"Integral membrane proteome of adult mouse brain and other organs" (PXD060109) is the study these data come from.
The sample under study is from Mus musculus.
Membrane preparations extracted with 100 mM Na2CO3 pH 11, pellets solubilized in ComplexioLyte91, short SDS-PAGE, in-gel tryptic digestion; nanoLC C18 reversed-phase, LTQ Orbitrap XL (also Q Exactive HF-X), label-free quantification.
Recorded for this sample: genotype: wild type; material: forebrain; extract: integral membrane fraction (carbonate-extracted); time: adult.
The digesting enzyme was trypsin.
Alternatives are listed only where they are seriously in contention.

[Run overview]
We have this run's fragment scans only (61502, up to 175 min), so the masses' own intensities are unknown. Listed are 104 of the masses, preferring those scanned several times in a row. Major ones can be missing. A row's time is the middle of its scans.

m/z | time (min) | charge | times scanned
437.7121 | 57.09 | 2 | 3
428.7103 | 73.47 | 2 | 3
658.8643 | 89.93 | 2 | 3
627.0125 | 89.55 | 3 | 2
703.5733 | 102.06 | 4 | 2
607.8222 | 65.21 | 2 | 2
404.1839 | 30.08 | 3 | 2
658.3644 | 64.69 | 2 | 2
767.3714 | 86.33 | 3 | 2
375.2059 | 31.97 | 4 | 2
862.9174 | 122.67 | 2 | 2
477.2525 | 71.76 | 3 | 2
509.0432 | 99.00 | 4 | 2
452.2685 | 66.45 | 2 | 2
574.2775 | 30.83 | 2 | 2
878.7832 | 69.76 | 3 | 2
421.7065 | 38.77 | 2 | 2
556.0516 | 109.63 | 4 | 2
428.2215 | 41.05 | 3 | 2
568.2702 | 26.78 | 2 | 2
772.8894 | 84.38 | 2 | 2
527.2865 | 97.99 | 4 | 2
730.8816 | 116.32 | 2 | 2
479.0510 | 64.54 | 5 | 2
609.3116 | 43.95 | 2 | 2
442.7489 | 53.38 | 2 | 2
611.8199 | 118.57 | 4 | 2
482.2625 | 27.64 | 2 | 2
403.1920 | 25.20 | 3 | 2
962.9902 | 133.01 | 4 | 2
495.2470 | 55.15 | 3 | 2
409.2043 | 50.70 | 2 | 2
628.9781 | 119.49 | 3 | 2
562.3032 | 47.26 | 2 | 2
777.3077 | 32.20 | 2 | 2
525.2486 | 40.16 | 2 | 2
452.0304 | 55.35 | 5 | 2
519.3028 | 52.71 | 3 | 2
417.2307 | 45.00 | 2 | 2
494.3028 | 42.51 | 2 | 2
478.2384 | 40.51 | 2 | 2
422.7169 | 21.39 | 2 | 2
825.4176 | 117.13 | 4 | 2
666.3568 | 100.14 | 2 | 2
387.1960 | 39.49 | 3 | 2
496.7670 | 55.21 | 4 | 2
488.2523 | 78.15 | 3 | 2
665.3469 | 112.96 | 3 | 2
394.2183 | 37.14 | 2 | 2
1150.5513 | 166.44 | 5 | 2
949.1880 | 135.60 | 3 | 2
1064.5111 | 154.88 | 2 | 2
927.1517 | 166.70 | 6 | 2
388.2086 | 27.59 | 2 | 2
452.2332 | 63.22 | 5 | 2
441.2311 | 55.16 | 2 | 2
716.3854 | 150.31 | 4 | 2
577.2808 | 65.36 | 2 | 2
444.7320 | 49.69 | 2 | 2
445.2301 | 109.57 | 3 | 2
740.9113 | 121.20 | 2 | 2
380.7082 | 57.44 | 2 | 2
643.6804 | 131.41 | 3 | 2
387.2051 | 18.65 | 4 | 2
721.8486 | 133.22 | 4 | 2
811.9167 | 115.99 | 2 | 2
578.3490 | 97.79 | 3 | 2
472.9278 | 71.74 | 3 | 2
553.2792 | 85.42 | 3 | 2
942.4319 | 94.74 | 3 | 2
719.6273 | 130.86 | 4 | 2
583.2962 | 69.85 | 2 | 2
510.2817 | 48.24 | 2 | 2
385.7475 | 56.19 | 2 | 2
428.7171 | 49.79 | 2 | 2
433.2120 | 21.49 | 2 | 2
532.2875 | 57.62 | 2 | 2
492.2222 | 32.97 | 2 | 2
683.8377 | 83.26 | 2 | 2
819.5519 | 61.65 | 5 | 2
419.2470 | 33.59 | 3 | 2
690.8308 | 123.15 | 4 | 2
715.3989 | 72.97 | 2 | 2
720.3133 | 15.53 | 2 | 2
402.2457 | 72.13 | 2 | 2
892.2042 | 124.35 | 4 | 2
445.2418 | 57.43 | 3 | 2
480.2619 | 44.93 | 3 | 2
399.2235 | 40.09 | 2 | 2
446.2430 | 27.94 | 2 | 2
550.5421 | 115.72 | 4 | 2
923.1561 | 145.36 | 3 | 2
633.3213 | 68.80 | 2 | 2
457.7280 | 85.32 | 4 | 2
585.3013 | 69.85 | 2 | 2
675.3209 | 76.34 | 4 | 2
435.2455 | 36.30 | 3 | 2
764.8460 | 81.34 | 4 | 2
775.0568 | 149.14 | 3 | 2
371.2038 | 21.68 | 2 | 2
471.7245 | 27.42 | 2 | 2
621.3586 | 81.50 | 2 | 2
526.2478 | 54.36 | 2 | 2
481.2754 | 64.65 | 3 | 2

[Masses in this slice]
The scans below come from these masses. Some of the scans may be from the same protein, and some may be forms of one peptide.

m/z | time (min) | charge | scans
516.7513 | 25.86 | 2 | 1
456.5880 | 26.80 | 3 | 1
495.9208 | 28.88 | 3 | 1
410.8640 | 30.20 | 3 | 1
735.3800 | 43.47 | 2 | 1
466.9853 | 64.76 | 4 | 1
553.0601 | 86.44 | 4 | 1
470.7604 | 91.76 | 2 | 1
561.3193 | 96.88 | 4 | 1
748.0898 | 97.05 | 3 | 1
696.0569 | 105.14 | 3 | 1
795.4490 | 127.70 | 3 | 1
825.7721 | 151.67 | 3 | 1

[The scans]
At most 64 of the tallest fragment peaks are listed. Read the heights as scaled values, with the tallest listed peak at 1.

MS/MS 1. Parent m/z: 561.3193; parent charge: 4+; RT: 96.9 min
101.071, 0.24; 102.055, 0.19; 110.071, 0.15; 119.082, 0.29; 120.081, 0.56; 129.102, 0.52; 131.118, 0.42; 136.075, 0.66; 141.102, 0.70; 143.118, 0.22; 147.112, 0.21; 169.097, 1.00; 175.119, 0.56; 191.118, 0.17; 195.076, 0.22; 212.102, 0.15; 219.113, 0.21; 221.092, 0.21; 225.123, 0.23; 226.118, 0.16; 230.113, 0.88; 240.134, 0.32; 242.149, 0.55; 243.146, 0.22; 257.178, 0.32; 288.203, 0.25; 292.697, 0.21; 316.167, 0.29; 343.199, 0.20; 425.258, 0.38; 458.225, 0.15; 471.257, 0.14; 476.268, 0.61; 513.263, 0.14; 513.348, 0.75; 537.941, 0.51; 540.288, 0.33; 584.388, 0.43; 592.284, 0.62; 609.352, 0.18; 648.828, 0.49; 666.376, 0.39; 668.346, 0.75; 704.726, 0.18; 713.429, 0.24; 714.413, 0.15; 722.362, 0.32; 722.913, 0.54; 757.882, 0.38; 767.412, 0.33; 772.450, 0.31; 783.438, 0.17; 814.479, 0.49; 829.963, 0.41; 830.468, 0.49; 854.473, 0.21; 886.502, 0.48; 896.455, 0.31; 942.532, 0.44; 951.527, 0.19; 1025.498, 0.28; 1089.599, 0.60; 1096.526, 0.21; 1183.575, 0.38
Fragment annotation: imm. Q (101.071), imm. E (102.055), imm. F (120.081), y1 (175.119), b2-NH3 (225.123), b2 (242.149), y4++ (257.178), y5++ (292.697), b3 (343.199), TQID internal (458.225), b4 (471.257), y4 (513.348), y5 (584.388), y10++ (609.352), y11++ (666.376), y6 (713.429), y12-NH3++ (714.413), y12++ (722.913), y13++ (772.450), y7 (814.479), y14++ (829.963), y14++ isotope (830.468), y15++ (886.502), y8 (942.532), y9 (1089.599)
Candidates, best first:
1. IQTQIDVINKFQTEAPLKR	0.99

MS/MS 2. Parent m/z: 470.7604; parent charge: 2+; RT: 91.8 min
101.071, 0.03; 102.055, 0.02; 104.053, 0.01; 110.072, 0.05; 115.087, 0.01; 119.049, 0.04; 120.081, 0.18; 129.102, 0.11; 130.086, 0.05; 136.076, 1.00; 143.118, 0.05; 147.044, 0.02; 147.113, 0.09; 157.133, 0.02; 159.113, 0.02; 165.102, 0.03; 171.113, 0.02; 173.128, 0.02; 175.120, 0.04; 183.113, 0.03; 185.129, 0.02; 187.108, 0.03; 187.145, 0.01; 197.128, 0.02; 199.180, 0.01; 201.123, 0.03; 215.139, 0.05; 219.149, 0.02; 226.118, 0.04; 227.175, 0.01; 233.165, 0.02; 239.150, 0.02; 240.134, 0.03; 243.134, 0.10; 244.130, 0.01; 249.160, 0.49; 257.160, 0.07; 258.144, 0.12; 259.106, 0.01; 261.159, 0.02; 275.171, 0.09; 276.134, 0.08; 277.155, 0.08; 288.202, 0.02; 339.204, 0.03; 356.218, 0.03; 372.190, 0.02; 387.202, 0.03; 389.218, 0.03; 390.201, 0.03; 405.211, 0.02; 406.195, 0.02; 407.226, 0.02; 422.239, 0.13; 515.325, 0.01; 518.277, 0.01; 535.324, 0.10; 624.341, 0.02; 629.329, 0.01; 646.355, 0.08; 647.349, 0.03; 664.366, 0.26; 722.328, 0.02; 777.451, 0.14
Fragment annotation: imm. Q (101.071), imm. E (102.055), imm. F (120.081), y1-H2O (129.102), y1-NH3 (130.086), imm. Y (136.076), y1 (147.113), LE-CO internal (215.139), LF-CO internal (233.165), LE internal (243.134), a2 (249.160), y2-H2O (257.160), y2-NH3 (258.144), LF internal (261.159), y2 (275.171), FQ internal (276.134), b2 (277.155), LEL internal (356.218), ELF-H2O internal (372.190), LFQ internal (389.218), ELF internal (390.201), y3-NH3 (405.211), b3 (406.195), y3 (422.239), y4 (535.324), y5-H2O (646.355), y5 (664.366), y6 (777.451)
Candidates, best first:
1. YLELFQK	0.99

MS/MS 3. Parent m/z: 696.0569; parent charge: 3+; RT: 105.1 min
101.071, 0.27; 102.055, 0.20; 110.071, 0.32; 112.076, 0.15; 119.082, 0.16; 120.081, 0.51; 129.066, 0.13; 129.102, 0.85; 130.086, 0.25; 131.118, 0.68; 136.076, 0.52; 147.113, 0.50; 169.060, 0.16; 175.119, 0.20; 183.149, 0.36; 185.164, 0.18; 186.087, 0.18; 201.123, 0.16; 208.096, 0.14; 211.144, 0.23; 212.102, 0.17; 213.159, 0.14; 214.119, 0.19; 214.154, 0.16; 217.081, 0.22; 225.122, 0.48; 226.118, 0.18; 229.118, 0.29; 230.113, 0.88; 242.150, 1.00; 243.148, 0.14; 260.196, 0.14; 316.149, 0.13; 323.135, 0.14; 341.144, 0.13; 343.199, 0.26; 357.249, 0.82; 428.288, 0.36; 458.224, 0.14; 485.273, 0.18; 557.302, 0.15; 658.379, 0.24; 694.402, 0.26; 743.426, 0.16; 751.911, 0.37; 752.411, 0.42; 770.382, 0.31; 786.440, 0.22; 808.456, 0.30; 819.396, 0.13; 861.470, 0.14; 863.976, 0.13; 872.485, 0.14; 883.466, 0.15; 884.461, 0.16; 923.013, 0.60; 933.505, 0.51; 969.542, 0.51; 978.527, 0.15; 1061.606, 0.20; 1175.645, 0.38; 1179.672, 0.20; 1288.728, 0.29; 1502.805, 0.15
Relative to scan 1, this peptide measures about 156.10 Da lighter. Shared peaks include scan 1's b2 and b3. Moved by the same mass: that scan's y4 to 357.249 (y3 here), y5 to 428.288 (y4 here), y7 to 658.379 (y6 here), y8 to 786.440 (y7 here), y9 to 933.505 (y8 here).
Fragment annotation: imm. Q (101.071), imm. E (102.055), imm. F (120.081), y1-H2O (129.102), y1-NH3 (130.086), y1 (147.113), PL-CO internal (183.149), VI-CO internal (185.164), ID-CO internal (201.123), PL internal (211.144), QT-H2O internal (212.102), VI internal (213.159), a2 (214.154), b2-NH3 (225.122), ID internal (229.118), QT internal (230.113), b2 (242.150), NK internal (243.148), y2 (260.196), b3 (343.199), y3 (357.249), y4 (428.288), TQID internal (458.224), y6 (658.379), y12++ (694.402), y13++ (751.911), y13++ isotope (752.411), y7 (786.440), y14++ (808.456), y15-NH3++ (863.976), y15++ (872.485), y16++ (923.013), y8 (933.505), y17-NH3++ (978.527), y9 (1061.606), y10 (1175.645), y11 (1288.728), y13 (1502.805)
Candidates, best first:
1. IQTQIDVINKFQTEAPLK	0.99

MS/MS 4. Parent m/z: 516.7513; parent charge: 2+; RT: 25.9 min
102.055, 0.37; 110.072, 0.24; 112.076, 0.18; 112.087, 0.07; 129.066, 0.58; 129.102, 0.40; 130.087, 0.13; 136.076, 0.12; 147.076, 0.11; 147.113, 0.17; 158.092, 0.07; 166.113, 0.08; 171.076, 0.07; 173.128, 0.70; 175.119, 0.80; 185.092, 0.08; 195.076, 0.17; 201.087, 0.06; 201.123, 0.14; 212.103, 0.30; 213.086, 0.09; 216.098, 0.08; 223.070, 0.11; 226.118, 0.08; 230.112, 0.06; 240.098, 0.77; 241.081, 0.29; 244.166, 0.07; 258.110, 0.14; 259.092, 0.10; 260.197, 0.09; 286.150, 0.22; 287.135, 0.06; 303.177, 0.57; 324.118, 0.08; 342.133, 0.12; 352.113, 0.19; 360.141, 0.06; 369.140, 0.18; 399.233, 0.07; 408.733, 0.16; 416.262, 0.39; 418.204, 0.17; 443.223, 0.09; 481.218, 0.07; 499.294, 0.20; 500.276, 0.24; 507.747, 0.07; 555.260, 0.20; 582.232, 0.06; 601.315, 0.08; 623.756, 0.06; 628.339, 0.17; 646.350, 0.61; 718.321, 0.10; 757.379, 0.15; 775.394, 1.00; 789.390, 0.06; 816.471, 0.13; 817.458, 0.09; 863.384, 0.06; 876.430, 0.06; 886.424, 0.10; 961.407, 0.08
Fragment annotation: a1 (102.055), imm. R-NH3 (112.087), y1-NH3 (158.092), y1 (175.119), a2 (230.112), b2-H2O (240.098), b2-NH3 (241.081), b2 (258.110), EE internal (259.092), y2-NH3 (286.150), y2 (303.177), EET internal (360.141), b3-H2O (369.140), y3-NH3 (399.233), y3 (416.262), y7-H2O++ (443.223), y4-H2O (499.294), p-H2O++ (507.747), y5-H2O (628.339), y5 (646.350), y6-H2O (757.379), y6 (775.394), y7-NH3 (886.424)
Candidates, best first:
1. EQEETIQR	0.98

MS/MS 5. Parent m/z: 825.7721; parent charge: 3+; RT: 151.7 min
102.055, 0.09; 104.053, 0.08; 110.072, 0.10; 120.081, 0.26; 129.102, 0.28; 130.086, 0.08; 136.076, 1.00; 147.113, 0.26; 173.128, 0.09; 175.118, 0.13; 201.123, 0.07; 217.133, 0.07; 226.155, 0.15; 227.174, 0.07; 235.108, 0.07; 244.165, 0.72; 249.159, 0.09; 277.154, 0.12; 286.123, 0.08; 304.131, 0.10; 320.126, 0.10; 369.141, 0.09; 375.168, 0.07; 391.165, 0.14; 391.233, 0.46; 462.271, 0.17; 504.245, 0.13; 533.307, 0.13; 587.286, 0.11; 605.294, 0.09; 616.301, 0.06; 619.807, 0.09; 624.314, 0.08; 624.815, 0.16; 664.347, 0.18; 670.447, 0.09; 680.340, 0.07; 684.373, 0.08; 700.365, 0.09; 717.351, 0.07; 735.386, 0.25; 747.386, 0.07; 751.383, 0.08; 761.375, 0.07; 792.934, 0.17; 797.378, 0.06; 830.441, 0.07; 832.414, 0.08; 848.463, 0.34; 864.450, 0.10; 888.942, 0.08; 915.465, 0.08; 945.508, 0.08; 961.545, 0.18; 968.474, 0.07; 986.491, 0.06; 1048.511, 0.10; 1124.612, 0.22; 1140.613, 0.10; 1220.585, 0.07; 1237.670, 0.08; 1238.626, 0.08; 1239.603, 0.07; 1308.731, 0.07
Fragment annotation: imm. M (104.053), imm. F (120.081), y1-H2O (129.102), y1-NH3 (130.086), imm. Y (136.076), y1 (147.113), y2-H2O (226.155), LL internal (227.174), AY internal (235.108), y2 (244.165), IY-CO internal (249.159), IY internal (277.154), b3 (320.126), b4 (391.165), y3 (391.233), y4 (462.271), b5 (504.245), y5 (533.307), b6-H2O (587.286), b6 (605.294), y6 (664.347), b7-H2O (700.365), y7 (735.386), b9 (832.414), y8 (848.463), b10-H2O (915.465), y9 (961.545), b11-H2O (986.491), y10 (1124.612), b13-H2O (1220.585), y12 (1308.731)
Candidates, best first:
1. ATM(ox)ALTLGGTAYAIYLLAMAAFPK	0.99

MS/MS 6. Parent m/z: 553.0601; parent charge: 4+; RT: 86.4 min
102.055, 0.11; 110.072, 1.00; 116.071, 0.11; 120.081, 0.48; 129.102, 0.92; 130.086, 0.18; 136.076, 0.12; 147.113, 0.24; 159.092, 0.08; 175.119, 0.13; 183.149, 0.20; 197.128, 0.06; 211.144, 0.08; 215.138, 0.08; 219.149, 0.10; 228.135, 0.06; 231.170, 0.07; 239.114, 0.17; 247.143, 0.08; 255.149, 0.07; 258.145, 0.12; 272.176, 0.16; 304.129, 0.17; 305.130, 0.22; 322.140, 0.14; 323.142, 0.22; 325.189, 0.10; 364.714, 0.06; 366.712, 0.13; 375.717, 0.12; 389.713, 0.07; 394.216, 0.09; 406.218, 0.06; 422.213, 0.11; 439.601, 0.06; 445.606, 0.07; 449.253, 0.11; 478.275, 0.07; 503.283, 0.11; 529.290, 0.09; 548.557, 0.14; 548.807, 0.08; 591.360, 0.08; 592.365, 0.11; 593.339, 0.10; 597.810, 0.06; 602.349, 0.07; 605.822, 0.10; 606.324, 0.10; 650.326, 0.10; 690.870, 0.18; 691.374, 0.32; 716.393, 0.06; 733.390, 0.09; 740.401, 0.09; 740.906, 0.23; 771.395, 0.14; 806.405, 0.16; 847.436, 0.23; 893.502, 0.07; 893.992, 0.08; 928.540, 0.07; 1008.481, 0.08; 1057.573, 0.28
Fragment annotation: imm. E (102.055), imm. H (110.072), imm. F (120.081), y1-H2O (129.102), y1-NH3 (130.086), y1 (147.113), b2 (239.114), y2-H2O (258.145), PIN internal (325.189), b8++ (389.713), b4-H2O (406.218), y4 (503.283), y9++ (529.290), p-H2O++++ (548.557), p-NH3++++ (548.807), y10++ (593.339), y5 (602.349), y6 (733.390), y7 (847.436), y16++ (893.502), y9 (1057.573)
Candidates, best first:
1. HTGKPSGIFVKPINMVNLEK	0.99

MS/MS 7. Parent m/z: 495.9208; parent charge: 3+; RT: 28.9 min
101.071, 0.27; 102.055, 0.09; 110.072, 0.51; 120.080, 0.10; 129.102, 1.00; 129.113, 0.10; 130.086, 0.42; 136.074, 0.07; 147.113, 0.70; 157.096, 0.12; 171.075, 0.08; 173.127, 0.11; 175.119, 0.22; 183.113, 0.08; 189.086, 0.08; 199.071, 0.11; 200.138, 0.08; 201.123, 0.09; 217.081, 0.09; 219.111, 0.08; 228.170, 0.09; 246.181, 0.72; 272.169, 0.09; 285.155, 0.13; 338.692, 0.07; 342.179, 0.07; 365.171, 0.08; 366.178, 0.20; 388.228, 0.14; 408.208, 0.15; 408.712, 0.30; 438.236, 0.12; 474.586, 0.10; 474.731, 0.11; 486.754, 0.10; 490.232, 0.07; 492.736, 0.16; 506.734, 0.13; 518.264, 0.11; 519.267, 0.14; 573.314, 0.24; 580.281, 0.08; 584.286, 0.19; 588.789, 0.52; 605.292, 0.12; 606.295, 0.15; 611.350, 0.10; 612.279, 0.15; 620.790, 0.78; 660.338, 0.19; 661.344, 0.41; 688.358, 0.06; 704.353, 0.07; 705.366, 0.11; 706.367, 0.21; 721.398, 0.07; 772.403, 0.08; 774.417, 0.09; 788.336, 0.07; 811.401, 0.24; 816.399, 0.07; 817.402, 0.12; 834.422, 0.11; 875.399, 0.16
Fragment annotation: imm. Q (101.071), imm. E (102.055), imm. H (110.072), b2-NH3++ (120.080), y1-H2O (129.102), imm. R (129.113), y1-NH3 (130.086), y1 (147.113), y2-H2O (228.170), y2 (246.181), b6-H2O++ (365.171), HLD internal (366.178), p-CH4SO+++ (474.586), b8++ (506.734), y5 (611.350), b10-NH3++ (612.279), b10++ (620.790), y6-H2O (721.398), b7-CH4SO (811.401), b7 (875.399)
Candidates, best first:
1. VRENM(ox)TQHLDVK	0.90

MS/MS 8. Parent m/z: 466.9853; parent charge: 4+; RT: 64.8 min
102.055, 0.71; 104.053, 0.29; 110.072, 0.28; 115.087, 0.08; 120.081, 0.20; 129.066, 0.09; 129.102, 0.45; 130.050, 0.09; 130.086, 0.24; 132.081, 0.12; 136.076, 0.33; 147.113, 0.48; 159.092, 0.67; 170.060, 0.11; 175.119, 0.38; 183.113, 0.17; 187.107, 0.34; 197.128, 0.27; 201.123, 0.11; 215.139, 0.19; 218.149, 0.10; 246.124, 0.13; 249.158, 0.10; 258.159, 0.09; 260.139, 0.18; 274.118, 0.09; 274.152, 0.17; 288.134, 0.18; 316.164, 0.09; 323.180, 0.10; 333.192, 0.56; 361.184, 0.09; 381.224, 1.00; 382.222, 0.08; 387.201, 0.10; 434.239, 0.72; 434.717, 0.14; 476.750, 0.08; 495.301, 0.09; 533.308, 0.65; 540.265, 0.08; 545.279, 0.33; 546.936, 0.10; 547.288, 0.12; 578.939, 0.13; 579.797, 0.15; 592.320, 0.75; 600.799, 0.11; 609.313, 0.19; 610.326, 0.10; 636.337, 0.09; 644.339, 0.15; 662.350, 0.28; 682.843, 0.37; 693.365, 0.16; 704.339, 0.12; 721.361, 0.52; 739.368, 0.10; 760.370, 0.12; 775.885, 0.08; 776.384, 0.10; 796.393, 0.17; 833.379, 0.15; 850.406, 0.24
Fragment annotation: imm. H (110.072), imm. F (120.081), imm. W (159.092), y1 (175.119), y3 (387.201), y9++ (476.750), y10++ (545.279), y11-NH3++ (600.799), y11++ (609.313), y12++ (682.843), y13++ (775.885), b6 (776.384), y8 (796.393)
Candidates, best first:
1. LNSWFQHRPPGASPDR	0.98
Likely also present: ELRPNEEVTWK, charge 3, m/z 467.58; its peaks: y1 (147.113), y2 (333.192), y3 (434.239), y4 (533.308), b5 (610.326), y5 (662.350), b6 (739.368)

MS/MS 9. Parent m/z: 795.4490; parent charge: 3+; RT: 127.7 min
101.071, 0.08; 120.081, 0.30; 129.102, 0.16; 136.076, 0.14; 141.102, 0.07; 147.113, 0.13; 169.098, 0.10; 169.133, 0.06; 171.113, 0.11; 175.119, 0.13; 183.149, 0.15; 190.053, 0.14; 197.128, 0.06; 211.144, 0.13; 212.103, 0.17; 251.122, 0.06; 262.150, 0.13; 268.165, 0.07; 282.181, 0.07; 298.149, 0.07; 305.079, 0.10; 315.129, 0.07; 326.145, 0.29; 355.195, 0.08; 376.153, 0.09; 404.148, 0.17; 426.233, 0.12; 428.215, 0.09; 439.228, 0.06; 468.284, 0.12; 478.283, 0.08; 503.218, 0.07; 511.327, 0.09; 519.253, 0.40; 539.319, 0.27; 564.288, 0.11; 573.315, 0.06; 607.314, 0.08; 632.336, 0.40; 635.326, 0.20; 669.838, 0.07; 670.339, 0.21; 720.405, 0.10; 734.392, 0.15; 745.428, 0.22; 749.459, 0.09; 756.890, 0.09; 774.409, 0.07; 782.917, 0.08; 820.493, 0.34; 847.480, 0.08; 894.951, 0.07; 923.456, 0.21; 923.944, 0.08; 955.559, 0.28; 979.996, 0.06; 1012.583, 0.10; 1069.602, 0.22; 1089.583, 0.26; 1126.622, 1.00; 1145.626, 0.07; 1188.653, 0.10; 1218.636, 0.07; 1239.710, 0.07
Fragment annotation: a2 (141.102), b2 (169.098), PV-CO internal (169.133), LG internal (171.113), y1 (175.119), LP-CO internal (183.149), PV internal (197.128), LP internal (211.144), PN internal (212.103), y5-H2O++ (251.122), y2 (262.150), b3 (268.165), ALP internal (282.181), PNN internal (326.145), b4 (355.195), b5 (426.233), PNNL internal (439.228), PVSAL internal (468.284), y9++ (478.283), a6 (511.327), y5 (519.253), b6 (539.319), y6 (632.336), y15++ (734.392), y7 (745.428), b8 (749.459), y16-NH3++ (774.409), y16++ (782.917), b9 (820.493), y9 (955.559), y10 (1012.583), y11 (1069.602), y12 (1126.622), b12 (1145.626), y13 (1239.710)
Candidates, best first:
1. APVSALPLAPNNLGGGPIILGAESR	0.99

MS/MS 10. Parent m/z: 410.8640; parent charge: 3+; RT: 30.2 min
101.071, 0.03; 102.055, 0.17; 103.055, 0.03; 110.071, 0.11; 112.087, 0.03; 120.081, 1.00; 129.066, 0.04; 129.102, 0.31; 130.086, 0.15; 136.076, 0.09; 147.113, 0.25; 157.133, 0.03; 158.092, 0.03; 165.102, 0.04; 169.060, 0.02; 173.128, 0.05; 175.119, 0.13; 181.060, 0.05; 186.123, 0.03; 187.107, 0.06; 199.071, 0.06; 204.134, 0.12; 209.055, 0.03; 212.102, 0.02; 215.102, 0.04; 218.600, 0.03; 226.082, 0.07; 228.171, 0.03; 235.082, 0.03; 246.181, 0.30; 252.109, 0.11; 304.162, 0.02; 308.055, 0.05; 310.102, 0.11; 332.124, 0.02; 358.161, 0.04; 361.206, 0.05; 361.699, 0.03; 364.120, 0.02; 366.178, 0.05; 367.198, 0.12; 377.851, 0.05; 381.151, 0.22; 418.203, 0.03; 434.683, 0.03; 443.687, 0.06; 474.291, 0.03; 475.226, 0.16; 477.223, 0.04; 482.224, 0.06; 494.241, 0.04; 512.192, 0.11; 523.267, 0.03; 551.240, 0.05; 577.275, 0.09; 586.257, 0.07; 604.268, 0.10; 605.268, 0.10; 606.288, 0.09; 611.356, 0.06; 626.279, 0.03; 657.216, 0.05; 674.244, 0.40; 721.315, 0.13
Compared with scan 7, the neutral mass is about 255.17 Da lighter. The peaks in common include scan 7's y1, y2 and y5.
Fragment annotation: imm. Q (101.071), a1 (102.055), imm. H (110.071), y1-H2O (129.102), y1-NH3 (130.086), y1 (147.113), b2-H2O (226.082), y2-H2O (228.171), y2 (246.181), y3 (361.206), y6-NH3++ (361.699), HLD internal (366.178), y4 (474.291), y8++ (494.241), y5 (611.356)
Candidates, best first:
1. ENM(ox)TQHLDVK	0.99

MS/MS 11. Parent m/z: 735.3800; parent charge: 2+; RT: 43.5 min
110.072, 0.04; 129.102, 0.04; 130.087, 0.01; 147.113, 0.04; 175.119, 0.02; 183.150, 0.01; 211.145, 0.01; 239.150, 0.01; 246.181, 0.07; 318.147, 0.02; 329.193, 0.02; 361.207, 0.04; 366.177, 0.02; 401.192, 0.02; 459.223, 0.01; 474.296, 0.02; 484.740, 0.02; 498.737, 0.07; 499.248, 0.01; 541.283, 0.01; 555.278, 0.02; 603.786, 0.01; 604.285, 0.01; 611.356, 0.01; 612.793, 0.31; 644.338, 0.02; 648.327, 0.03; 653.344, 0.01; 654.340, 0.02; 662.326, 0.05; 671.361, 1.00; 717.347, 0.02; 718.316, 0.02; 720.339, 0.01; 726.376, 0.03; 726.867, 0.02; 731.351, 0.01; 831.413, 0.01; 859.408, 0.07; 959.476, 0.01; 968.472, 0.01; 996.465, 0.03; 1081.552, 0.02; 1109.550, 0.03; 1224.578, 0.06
Compared with scan 7, this peptide measures about 16.00 Da lighter. The peaks in common include that scan's y1, y2 and y5. Shifted by that mass, divided by the ion's charge: scan 7's b7 to 859.408, b8++ to 498.737, b10++ to 612.793.
Fragment annotation: imm. H (110.072), y1-H2O (129.102), y1-NH3 (130.087), y1 (147.113), b2-NH3 (239.150), y2 (246.181), y3 (361.207), b6++ (366.177), y4 (474.296), b8++ (498.737), b9++ (555.278), b10-H2O++ (603.786), b10-NH3++ (604.285), y5 (611.356), b10++ (612.793), b11++ (662.326), p-H2O++ (726.376), p-NH3++ (726.867), b6 (731.351), a7 (831.413), b7 (859.408), a8 (968.472), b8 (996.465), a9 (1081.552), b9 (1109.550), b10 (1224.578)
Candidates, best first:
1. VRENMTQHLDVK	0.99

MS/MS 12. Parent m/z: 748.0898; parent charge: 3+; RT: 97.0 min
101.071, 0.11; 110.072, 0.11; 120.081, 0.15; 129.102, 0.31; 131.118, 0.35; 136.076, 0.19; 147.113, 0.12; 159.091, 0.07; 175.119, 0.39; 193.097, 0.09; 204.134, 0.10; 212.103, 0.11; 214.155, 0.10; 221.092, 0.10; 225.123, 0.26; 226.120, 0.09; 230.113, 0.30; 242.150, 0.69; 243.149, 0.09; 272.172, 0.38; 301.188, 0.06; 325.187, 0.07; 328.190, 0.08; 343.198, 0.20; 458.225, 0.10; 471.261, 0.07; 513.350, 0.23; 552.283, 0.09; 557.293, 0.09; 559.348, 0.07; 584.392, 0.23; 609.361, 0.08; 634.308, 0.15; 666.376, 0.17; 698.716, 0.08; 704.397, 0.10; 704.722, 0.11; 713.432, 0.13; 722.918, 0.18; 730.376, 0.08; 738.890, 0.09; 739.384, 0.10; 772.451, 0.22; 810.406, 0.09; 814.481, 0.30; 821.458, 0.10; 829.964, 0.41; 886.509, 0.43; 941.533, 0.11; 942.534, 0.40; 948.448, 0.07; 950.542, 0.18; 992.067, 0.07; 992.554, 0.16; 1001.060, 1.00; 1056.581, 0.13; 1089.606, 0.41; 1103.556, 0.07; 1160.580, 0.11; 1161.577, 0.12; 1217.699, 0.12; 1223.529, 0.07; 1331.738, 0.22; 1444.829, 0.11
Same neutral mass as scan 1, at another charge and at about the same time. Recurring here: that scan's y8, y9, y10++, y11++, y12++, y13++, y14++ and y15++.
Fragment annotation: imm. Q (101.071), imm. F (120.081), y1 (175.119), QT-H2O internal (212.103), a2 (214.155), b2-NH3 (225.123), QT internal (230.113), b2 (242.150), b3-H2O (325.187), IDV internal (328.190), b3 (343.198), TQID internal (458.225), b4 (471.261), y4 (513.350), y5 (584.392), y10++ (609.361), y11++ (666.376), y6 (713.432), y12++ (722.918), y13++ (772.451), y7 (814.481), y14-NH3++ (821.458), y14++ (829.964), y15++ (886.509), y16-H2O++ (941.533), y8 (942.534), y16++ (950.542), y17-NH3++ (992.554), y17++ (1001.060), y18-NH3++ (1056.581), y9 (1089.606), y10 (1217.699), y11 (1331.738), y12 (1444.829)
Candidates, best first:
1. IQTQIDVINKFQTEAPLKR	0.99

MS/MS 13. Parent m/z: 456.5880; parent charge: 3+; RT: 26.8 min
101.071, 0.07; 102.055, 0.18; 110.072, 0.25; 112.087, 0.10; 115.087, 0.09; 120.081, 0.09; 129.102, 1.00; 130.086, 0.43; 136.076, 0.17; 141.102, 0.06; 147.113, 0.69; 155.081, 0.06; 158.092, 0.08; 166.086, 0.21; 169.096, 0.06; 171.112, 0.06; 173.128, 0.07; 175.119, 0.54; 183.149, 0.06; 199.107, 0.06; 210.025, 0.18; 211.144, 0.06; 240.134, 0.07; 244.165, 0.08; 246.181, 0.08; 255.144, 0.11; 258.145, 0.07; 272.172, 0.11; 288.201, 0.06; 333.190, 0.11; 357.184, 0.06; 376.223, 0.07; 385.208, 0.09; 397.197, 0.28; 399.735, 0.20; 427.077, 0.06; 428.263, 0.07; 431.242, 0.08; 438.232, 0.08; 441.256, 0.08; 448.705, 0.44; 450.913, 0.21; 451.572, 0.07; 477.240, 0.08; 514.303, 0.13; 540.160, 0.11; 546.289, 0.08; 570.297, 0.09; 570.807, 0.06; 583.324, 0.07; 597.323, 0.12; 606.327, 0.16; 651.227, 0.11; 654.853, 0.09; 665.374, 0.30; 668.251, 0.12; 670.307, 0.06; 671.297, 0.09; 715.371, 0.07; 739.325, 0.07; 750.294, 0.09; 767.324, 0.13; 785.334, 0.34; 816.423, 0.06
Fragment annotation: imm. E (102.055), imm. R-NH3 (112.087), y1-NH3 (158.092), y1 (175.119), y7++ (399.735), b5 (441.256), p-NH3+++ (450.913), y4 (514.303), b6 (570.297), y11++ (570.807), b12++ (597.323), y12++ (606.327)
Candidates, best first:
1. RAAAAEGARPLER	0.99

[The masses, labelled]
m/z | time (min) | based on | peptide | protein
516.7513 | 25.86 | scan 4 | EQEETIQR | Stx5
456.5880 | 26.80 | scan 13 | RAAAAEGARPLER | Mogs
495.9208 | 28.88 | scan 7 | VRENM(ox)TQHLDVK | Atp2b4
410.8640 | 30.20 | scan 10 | ENM(ox)TQHLDVK | Atp2b4
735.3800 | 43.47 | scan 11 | VRENMTQHLDVK | Atp2b4
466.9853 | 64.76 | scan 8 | LNSWFQHRPPGASPDR | Mogs
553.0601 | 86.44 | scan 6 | HTGKPSGIFVKPINMVNLEK | Extl2
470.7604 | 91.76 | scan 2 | YLELFQK | Extl2
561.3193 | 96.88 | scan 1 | IQTQIDVINKFQTEAPLKR | Atp2b4
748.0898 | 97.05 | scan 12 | IQTQIDVINKFQTEAPLKR | Atp2b4
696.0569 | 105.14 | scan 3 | IQTQIDVINKFQTEAPLK | Atp2b4
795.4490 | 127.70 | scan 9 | APVSALPLAPNNLGGGPIILGAESR | Stx5
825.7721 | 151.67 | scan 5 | ATM(ox)ALTLGGTAYAIYLLAMAAFPK | Cox7a2

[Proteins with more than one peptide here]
- Scans 1, 3, 7, 10, 11 and 12: 4 peptides of Calcium-transporting ATPase (Atp2b4, E9Q828). These scans cover residues 1101-1131 of its 1172 residues.
- Scans 2 and 6: 2 peptides of Exostosin-like 2 (Extl2, Q9ES89). These scans cover residues 223-229 and 256-275 of its 330 residues.
- Scans 4 and 9: 2 peptides of Syntaxin-5 (Stx5, Q8K1E0). These scans cover residues 214-238 and 296-303 of its 355 residues.
- Scans 8 and 13: 2 peptides of Mannosyl-oligosaccharide glucosidase (Mogs, Q80UM7). These scans cover residues 9-21 and 280-295 of its 834 residues.